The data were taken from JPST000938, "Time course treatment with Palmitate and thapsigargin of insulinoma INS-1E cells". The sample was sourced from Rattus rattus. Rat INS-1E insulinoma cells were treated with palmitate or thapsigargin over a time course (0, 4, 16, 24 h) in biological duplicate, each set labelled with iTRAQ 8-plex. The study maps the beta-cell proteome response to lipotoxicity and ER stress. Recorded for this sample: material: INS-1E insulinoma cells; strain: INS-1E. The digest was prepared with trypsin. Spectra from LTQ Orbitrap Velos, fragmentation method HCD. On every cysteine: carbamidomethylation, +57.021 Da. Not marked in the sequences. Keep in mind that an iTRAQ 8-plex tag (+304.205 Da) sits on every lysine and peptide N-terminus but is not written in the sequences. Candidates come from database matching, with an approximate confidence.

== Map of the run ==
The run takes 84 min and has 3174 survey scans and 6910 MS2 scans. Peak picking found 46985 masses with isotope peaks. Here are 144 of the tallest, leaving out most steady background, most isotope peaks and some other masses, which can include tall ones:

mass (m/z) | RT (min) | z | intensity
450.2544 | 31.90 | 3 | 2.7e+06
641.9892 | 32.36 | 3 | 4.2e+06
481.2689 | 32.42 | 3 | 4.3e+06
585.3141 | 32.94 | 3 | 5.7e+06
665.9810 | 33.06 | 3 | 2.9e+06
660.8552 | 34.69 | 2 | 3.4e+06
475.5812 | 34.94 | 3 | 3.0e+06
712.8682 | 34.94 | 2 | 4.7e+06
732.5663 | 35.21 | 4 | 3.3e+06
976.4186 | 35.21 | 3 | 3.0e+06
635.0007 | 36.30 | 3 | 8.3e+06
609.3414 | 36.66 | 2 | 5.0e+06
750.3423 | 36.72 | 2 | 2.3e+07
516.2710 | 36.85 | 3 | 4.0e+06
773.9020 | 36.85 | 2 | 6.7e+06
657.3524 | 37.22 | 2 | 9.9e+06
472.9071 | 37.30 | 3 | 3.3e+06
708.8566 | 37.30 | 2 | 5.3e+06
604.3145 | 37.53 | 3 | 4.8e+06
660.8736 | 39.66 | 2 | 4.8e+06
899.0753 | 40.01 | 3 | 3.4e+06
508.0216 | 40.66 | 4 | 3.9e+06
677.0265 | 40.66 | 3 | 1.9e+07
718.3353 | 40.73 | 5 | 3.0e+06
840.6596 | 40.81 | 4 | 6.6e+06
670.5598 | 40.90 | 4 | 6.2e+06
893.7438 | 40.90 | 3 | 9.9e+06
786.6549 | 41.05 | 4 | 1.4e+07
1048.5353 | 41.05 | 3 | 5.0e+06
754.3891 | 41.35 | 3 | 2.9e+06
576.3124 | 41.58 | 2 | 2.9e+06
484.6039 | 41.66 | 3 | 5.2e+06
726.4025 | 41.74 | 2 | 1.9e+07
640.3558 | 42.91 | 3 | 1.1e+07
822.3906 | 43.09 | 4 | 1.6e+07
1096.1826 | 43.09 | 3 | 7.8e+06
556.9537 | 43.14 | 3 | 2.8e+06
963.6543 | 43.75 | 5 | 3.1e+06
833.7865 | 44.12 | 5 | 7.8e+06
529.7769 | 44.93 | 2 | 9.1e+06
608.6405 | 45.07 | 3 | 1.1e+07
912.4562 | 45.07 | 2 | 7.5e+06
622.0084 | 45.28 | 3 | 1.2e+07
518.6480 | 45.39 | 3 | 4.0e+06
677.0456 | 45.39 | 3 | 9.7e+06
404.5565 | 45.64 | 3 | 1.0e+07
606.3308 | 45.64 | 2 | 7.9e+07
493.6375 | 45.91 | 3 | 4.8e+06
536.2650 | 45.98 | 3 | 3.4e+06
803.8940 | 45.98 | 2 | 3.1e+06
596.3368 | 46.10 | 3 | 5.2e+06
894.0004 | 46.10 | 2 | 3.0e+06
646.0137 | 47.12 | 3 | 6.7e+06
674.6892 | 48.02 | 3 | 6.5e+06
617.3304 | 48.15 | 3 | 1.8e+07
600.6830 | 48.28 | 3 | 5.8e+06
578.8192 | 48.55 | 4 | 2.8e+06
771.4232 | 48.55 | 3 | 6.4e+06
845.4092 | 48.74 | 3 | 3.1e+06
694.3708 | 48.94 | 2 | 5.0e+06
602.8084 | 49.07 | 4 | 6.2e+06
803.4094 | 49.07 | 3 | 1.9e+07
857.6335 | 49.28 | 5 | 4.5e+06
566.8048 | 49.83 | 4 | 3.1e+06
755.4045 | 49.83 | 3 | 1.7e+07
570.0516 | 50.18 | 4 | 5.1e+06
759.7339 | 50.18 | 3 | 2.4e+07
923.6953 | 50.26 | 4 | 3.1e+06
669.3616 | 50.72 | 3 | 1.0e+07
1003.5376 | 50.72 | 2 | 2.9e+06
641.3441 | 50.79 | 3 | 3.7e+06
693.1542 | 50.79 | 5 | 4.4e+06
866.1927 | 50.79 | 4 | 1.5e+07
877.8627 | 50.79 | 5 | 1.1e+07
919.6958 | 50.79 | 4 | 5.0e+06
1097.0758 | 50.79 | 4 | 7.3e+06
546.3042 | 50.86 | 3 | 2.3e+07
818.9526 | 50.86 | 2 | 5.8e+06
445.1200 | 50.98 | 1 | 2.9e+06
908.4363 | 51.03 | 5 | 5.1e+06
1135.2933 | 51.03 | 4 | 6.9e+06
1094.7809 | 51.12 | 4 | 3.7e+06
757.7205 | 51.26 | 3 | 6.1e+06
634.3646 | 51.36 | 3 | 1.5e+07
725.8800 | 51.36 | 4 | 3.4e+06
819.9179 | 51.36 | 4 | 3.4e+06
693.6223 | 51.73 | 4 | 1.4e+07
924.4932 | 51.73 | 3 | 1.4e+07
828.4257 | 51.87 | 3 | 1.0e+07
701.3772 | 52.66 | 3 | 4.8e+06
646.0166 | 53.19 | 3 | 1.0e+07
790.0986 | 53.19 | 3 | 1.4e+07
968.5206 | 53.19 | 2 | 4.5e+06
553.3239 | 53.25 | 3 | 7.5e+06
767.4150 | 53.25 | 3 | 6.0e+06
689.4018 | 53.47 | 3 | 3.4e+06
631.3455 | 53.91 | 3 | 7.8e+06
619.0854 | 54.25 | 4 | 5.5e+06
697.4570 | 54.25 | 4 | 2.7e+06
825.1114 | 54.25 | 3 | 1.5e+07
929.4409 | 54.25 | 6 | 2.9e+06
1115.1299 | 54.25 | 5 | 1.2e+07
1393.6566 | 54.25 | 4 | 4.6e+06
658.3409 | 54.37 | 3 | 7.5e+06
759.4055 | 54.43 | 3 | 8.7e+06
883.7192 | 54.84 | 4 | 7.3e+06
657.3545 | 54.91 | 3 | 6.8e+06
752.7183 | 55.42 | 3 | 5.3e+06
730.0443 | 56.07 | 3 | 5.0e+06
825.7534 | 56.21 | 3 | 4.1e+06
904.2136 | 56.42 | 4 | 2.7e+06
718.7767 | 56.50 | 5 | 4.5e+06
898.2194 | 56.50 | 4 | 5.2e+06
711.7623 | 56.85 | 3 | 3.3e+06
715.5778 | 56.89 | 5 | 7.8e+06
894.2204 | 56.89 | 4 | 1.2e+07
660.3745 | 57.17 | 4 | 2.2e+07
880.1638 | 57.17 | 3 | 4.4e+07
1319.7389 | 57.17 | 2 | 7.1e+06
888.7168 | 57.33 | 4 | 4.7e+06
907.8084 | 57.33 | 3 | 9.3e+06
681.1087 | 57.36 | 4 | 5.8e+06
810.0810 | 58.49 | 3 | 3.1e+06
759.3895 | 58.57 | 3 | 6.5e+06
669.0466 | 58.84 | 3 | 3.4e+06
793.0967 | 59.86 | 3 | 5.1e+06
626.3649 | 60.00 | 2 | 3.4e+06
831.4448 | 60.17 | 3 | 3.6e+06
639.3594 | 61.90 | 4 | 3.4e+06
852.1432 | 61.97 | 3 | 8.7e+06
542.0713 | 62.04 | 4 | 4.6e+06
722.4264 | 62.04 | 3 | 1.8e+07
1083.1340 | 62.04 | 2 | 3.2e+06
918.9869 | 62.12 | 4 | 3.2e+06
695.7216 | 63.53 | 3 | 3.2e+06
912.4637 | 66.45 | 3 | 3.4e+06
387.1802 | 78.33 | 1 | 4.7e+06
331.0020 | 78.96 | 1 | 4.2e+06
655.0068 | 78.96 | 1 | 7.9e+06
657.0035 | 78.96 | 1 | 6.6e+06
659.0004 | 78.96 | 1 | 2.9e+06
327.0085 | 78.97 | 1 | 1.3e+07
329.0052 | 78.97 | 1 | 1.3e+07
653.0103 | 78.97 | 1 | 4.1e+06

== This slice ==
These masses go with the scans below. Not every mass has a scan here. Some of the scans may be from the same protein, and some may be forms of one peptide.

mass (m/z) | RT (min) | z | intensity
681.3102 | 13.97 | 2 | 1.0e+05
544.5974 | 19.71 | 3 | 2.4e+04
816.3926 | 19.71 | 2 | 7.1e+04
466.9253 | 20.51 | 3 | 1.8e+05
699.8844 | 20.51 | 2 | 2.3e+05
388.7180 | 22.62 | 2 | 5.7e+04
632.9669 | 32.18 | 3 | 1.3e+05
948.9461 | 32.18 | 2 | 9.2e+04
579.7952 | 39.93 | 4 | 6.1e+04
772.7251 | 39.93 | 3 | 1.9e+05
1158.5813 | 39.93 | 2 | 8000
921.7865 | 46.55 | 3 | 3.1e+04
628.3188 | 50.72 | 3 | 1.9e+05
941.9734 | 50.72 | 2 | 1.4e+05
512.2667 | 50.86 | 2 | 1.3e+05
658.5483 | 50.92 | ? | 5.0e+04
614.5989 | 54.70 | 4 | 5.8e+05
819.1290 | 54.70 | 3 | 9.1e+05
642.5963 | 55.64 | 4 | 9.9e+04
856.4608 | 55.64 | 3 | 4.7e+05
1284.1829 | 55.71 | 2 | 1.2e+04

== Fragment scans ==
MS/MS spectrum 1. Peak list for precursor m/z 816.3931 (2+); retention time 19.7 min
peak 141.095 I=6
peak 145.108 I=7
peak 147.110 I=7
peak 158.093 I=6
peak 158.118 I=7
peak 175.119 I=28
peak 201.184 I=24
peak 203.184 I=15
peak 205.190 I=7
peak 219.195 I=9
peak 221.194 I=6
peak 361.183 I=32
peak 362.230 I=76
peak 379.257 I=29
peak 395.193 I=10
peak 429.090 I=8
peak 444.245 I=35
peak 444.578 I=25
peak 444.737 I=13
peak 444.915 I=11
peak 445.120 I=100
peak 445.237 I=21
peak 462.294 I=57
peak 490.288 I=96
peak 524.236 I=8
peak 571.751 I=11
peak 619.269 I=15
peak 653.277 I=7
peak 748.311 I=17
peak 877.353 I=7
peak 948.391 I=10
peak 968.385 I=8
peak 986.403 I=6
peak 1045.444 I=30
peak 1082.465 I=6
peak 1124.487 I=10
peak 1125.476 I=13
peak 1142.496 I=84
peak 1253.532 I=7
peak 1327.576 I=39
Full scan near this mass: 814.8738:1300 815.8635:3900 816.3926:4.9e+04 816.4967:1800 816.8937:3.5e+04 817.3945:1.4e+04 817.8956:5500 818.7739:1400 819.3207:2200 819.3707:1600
Proposed peptides:
#1 GQPPAEEEEGER [99%]
Identified fragments:
mz,ion
158.093,y1-NH3
175.119,y1
361.183,y3
362.230,b1
395.193,internal-PPAE
462.294,a2
490.288,b2
524.236,internal-PPAEE
571.751,y10^2
619.269,y5
653.277,internal-PPAEEE
748.311,y6
877.353,y7
948.391,y8
1045.444,y9
1124.487,y10-H2O
1125.476,y10-NH3
1142.496,y10
1253.532,y11-NH3

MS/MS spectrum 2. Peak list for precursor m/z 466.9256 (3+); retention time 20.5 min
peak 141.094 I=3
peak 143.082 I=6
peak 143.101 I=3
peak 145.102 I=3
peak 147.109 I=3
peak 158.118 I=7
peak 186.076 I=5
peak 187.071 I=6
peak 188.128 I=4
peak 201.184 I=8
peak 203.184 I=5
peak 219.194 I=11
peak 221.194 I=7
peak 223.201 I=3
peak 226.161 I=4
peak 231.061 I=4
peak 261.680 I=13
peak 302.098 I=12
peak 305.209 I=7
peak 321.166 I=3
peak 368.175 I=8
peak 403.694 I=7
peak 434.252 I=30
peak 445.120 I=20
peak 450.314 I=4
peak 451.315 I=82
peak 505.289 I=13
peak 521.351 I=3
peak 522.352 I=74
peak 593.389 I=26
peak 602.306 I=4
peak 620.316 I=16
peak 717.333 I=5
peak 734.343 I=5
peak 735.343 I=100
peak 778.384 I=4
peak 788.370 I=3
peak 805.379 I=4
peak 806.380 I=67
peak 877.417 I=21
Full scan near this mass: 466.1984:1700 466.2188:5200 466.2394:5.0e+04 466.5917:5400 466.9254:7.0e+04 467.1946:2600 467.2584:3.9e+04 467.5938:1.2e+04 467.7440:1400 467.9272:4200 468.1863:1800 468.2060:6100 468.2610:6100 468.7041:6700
Proposed peptides:
#1 EADDAAAK [99%]
Identified fragments:
mz,ion
143.082,internal-AA
187.071,internal-AD
226.161,y1^2
231.061,internal-DD
261.680,y2^2
302.098,internal-ADD
305.209,tag ion
434.252,b1
451.315,y1
505.289,b2
522.352,y2
593.389,y3
602.306,b3-H2O
620.316,b3
717.333,b4-H2O
735.343,b4
778.384,a5
788.370,b5-H2O
806.380,b5
877.417,b6

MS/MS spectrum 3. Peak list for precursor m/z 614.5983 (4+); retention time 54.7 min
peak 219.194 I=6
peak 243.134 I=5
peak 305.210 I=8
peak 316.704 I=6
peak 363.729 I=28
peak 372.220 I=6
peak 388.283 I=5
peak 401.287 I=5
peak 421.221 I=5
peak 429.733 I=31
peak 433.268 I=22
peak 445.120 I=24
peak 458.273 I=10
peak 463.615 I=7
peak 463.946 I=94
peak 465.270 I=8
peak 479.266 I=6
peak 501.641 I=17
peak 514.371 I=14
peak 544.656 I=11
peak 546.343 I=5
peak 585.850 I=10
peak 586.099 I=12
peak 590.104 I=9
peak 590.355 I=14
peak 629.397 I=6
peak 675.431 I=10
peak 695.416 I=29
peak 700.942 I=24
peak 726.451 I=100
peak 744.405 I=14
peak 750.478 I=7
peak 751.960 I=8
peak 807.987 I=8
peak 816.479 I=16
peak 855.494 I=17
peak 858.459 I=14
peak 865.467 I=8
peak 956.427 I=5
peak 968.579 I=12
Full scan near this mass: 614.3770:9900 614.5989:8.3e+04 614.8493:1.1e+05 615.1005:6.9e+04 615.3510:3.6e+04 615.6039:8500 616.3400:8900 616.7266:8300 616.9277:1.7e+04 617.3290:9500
Proposed peptides:
#1 QIS[+79.9663]QDVKLEPDILLR [98%]
Identified fragments:
mz,ion
243.134,internal-LE
305.210,tag ion
363.729,y6^2
401.287,y3
433.268,b1
514.371,y4
590.104,p-H3PO4^4
590.355,p-H3PO4^4+i
629.397,y5
675.431,internal-KLE
695.416,b7-H3PO4^2
700.942,y9^2
726.451,y6
744.405,b7^2
750.478,y10^2
751.960,b8-H3PO4^2
807.987,y11^2
816.479,b9-H3PO4^2
855.494,y7
858.459,b5-H3PO4
865.467,b9^2
956.427,b5
968.579,y8

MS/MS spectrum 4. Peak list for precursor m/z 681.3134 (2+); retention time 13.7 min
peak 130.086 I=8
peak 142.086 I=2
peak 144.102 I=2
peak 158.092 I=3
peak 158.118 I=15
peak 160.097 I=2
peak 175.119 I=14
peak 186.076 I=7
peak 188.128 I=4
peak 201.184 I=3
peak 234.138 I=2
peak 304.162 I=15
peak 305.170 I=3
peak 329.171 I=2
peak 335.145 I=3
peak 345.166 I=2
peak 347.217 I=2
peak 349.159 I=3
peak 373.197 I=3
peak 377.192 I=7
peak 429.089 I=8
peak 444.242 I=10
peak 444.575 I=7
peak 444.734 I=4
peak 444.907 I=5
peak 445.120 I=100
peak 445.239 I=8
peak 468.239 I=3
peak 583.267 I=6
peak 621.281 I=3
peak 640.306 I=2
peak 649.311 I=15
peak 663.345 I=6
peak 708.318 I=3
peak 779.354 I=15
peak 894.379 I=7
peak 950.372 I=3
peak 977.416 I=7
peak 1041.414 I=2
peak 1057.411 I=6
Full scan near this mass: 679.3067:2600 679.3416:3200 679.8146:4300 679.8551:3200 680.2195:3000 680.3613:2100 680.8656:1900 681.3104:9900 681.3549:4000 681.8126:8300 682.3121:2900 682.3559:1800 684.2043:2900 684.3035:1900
Proposed peptides:
#1 M[+31.9898]DASSTEER [90%]
Identified fragments:
mz,ion
158.092,y1-NH3
175.119,y1
304.162,y2
305.170,y2+i
468.239,b1
583.267,b2
621.281,y5
708.318,y6
779.354,y7
894.379,y8

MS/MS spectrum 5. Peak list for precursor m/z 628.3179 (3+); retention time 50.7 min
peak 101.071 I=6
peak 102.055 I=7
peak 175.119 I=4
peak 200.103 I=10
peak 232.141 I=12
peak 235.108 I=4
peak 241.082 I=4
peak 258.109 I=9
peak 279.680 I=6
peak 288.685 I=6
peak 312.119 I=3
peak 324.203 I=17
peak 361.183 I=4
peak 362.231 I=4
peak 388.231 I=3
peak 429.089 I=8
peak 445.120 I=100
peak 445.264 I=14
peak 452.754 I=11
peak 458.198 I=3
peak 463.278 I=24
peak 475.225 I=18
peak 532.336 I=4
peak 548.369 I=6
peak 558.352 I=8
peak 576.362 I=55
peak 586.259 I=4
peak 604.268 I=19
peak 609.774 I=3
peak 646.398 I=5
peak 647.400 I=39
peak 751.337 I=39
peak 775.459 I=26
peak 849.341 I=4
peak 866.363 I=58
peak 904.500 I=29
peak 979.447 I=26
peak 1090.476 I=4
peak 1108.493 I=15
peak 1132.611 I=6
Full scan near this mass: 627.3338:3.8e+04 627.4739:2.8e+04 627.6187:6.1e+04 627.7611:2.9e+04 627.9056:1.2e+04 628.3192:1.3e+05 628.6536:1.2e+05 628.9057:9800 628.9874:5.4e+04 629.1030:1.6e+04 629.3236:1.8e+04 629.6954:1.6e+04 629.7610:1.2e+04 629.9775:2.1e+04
Proposed peptides:
#1 GTLAQELDFENEGR [99%]
Identified fragments:
mz,ion
101.071,imm(Q)
102.055,imm(E)
175.119,y1
200.103,internal-AQ
232.141,y2
258.109,internal-QE
361.183,y3
362.231,b1
445.264,b2-H2O
458.198,y4-NH3
463.278,b2
475.225,y4
548.369,a3
558.352,b3-H2O
576.362,b3
586.259,y5-H2O
604.268,y5
609.774,y10-H2O^2
647.400,b4
751.337,y6
775.459,b5
849.341,y7-NH3
866.363,y7
904.500,b6
979.447,y8
1090.476,y9-H2O
1108.493,y9
1132.611,b8

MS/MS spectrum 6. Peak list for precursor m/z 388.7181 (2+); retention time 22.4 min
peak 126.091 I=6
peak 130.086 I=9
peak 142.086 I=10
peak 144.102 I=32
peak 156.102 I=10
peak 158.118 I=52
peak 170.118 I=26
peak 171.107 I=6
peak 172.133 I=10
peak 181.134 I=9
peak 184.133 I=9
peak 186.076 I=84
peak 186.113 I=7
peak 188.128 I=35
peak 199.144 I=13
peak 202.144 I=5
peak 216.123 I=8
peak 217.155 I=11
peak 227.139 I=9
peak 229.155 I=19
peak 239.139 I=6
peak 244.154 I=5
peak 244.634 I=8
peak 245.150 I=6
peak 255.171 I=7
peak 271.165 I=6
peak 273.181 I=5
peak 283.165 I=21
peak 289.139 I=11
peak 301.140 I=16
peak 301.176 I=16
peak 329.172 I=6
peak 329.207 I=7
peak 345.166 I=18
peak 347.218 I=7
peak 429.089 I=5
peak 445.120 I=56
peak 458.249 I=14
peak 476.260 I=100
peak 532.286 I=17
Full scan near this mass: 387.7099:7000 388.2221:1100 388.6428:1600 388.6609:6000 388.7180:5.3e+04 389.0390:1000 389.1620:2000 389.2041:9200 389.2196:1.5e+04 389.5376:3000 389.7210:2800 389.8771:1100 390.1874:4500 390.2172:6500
Proposed peptides: unidentified

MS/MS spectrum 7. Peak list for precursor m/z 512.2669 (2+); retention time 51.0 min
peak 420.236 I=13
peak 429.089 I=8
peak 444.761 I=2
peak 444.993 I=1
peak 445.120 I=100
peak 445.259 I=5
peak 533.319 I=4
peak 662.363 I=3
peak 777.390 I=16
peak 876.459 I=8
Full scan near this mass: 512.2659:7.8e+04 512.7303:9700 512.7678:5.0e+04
Proposed peptides: none found

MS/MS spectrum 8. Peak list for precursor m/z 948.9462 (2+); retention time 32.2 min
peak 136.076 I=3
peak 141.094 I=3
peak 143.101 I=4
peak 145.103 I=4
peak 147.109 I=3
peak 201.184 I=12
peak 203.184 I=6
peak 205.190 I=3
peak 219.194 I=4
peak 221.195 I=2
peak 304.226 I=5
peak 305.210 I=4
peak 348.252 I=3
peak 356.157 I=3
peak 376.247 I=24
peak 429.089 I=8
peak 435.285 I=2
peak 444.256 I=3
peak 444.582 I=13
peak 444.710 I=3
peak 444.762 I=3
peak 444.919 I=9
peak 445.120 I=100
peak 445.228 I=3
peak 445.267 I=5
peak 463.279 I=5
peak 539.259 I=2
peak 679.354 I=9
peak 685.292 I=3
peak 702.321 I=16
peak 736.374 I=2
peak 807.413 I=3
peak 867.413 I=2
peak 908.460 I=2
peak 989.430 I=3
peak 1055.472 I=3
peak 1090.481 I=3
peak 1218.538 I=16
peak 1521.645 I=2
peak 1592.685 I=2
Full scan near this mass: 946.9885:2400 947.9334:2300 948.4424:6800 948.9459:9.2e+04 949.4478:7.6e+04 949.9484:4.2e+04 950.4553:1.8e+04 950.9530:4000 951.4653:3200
Proposed peptides:
#1 ASTDGATATDRYNSY [98%]
Identified fragments:
mz,ion
136.076,imm(Y)
305.210,tag ion
348.252,a1
376.247,b1
435.285,a2
445.267,b2-H2O
463.279,b2
679.354,b4
685.292,y5-NH3
702.321,y5
736.374,b5
807.413,b6
908.460,b7
989.430,y8
1090.481,y9
1218.538,y11
1521.645,y14

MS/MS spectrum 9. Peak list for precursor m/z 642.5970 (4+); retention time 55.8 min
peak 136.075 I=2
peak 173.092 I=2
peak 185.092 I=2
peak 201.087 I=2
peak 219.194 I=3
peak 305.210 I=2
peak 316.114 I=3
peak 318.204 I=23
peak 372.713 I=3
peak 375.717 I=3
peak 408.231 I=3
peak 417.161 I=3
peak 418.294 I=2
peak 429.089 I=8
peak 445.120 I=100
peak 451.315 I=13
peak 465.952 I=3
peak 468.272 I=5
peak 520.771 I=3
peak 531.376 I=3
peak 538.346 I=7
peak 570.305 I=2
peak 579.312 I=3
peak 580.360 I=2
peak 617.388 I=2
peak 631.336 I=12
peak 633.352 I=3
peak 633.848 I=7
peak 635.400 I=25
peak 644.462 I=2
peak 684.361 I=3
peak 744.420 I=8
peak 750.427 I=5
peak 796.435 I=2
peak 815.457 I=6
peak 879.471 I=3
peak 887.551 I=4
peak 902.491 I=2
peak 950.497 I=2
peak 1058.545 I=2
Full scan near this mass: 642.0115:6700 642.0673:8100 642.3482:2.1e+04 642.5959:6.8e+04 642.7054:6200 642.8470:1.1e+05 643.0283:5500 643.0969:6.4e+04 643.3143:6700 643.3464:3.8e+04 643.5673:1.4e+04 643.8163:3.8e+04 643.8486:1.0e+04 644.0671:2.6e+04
Proposed peptides:
#1 YYIASSSVLDITAEDPSK [99%]
Identified fragments:
mz,ion
136.075,imm(Y)
173.092,internal-TA
185.092,internal-PS
201.087,internal-AE
305.210,tag ion
316.114,internal-AED
318.204,y3^2
375.717,y4^2
417.161,internal-TAED
451.315,y1
468.272,b1
538.346,y2
617.388,y3-H2O
631.336,b2
635.400,y3
744.420,b3
750.427,y4
815.457,b4
879.471,y5
902.491,b5
950.497,y6
1058.545,b7-H2O

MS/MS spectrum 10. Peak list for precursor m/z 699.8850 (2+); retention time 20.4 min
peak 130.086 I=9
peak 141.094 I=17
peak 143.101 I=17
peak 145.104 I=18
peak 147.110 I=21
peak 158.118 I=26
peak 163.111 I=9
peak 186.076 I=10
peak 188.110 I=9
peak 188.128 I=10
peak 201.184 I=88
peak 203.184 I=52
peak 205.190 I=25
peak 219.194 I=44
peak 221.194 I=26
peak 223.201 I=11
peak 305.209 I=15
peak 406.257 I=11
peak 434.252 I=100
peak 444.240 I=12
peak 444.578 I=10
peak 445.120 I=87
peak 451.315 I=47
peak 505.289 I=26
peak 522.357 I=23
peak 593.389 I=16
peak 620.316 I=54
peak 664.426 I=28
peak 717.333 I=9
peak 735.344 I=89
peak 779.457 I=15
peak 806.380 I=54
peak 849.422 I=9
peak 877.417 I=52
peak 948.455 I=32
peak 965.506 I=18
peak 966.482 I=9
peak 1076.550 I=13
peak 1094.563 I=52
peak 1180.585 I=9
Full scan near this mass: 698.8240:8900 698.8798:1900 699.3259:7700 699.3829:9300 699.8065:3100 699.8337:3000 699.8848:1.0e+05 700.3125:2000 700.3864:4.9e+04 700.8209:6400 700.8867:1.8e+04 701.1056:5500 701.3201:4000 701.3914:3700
Same neutral mass as scan 2, at another charge and at about the same time. The peaks in common include that scan's b2, b3, b4, b5, b6, y1, y2 and y3.
Proposed peptides:
#1 EADDAAAK [99%]
Identified fragments:
mz,ion
305.209,tag ion
406.257,a1
434.252,b1
451.315,y1
505.289,b2
522.357,y2
593.389,y3
620.316,b3
664.426,y4
717.333,b4-H2O
735.344,b4
779.457,y5
806.380,b5
849.422,a6
877.417,b6
948.455,b7
965.506,y7

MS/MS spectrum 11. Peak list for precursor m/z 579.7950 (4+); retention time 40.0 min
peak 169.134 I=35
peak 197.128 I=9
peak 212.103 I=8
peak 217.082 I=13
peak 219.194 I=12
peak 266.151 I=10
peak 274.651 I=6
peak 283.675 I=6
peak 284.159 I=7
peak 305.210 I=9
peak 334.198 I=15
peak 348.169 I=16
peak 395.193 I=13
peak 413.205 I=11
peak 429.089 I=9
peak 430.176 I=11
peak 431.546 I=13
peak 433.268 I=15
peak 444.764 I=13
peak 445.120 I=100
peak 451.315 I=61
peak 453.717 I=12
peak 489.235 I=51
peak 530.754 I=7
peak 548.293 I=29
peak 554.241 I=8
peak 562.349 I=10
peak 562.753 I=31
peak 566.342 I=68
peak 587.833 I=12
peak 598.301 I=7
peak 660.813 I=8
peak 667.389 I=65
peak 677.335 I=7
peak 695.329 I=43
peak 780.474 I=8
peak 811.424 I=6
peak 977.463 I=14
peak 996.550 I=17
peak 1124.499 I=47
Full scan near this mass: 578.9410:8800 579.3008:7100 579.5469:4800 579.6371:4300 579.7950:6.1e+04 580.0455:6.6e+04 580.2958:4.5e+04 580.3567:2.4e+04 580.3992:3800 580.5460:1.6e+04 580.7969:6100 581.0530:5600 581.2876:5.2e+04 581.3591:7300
Proposed peptides:
#1 QDM[+15.9949]PNAM[+15.9949]PVSELTDK [99%]
Identified fragments:
mz,ion
169.134,internal-PV-CO
197.128,internal-PV
212.103,internal-PN
217.082,internal-SE
266.151,internal-PVS-H2O
283.675,y2^2
284.159,internal-PVS
305.210,tag ion
334.198,y3^2
413.205,internal-PVSE
430.176,internal-M[+15.9949]PNA
433.268,b1
451.315,y1
548.293,b2
566.342,y2
587.833,y8-H2O^2
667.389,y3
695.329,b3
780.474,y4
811.424,y12^2
977.463,b6
996.550,y6
1124.499,b7

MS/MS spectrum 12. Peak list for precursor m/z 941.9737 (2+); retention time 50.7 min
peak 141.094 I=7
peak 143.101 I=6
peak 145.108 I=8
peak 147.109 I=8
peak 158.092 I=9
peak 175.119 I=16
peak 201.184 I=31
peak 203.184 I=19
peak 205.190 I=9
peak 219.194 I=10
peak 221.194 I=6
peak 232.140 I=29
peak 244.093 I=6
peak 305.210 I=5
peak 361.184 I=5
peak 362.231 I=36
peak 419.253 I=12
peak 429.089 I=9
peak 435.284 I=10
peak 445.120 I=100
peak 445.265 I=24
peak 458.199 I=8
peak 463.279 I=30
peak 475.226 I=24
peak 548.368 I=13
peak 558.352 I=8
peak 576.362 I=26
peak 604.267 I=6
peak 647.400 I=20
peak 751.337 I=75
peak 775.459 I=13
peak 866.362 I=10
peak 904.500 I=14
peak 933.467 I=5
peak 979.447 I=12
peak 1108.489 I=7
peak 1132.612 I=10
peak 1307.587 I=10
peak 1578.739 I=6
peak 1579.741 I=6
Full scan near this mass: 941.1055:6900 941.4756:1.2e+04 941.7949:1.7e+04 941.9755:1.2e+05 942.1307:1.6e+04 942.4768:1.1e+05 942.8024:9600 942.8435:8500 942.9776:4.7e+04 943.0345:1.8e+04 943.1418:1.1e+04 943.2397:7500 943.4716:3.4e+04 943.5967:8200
The same neutral mass as scan 5, at another charge and at about the same time. Recurring here: scan 5's y2, y3, y4, y5, y6, y7, y8 and y9.
Proposed peptides:
#1 GTLAQELDFENEGR [99%]
Identified fragments:
mz,ion
158.092,y1-NH3
175.119,y1
232.140,y2
244.093,internal-EN
305.210,tag ion
361.184,y3
362.231,b1
435.284,a2
445.265,b2-H2O
458.199,y4-NH3
463.279,b2
475.226,y4
548.368,a3
558.352,b3-H2O
576.362,b3
604.267,y5
647.400,b4
751.337,y6
775.459,b5
866.362,y7
904.500,b6
933.467,p-NH3^2
979.447,y8
1108.489,y9
1132.612,b8
1307.587,y11

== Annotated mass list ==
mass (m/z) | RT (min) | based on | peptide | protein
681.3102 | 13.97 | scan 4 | M[+31.9898]DASSTEER | Scgn
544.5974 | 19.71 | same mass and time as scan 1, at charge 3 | GQPPAEEEEGER | Zc3h4
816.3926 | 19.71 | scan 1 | GQPPAEEEEGER | Zc3h4
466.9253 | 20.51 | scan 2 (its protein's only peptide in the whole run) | EADDAAAK | Smc2 (rests on one peptide)
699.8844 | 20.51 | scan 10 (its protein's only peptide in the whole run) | EADDAAAK | Smc2 (rests on one peptide)
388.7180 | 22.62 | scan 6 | unknown | -
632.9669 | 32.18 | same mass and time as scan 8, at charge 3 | ASTDGATATDRYNSY | Zc3h4
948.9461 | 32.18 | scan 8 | ASTDGATATDRYNSY | Zc3h4
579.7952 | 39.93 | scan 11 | QDM[+15.9949]PNAM[+15.9949]PVSELTDK | Arf5
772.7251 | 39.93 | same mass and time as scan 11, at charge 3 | QDM[+15.9949]PNAM[+15.9949]PVSELTDK | Arf5
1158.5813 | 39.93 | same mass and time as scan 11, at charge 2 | QDM[+15.9949]PNAM[+15.9949]PVSELTDK | Arf5
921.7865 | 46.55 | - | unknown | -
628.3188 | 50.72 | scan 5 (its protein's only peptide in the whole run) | GTLAQELDFENEGR | Adck5 (rests on one peptide)
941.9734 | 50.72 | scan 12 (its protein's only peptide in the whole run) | GTLAQELDFENEGR | Adck5 (rests on one peptide)
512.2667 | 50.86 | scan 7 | unknown | -
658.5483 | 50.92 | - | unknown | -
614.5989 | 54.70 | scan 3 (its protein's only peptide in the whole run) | QIS[+79.9663]QDVKLEPDILLR | Ampd2 (rests on one peptide)
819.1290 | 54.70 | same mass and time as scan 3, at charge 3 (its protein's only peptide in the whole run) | QIS[+79.9663]QDVKLEPDILLR | Ampd2 (rests on one peptide)
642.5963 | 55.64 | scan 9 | YYIASSSVLDITAEDPSK | Hat1
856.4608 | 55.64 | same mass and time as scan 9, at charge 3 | YYIASSSVLDITAEDPSK | Hat1
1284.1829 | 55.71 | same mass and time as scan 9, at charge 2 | YYIASSSVLDITAEDPSK | Hat1

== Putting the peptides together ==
- Scans 1 and 8: 2 peptides of Zinc finger CCCH-type containing 4 (Zc3h4, A0A8I6G746, Rattus norvegicus). These scans cover residues 927-938 and 1206-1220 of its 1305 residues.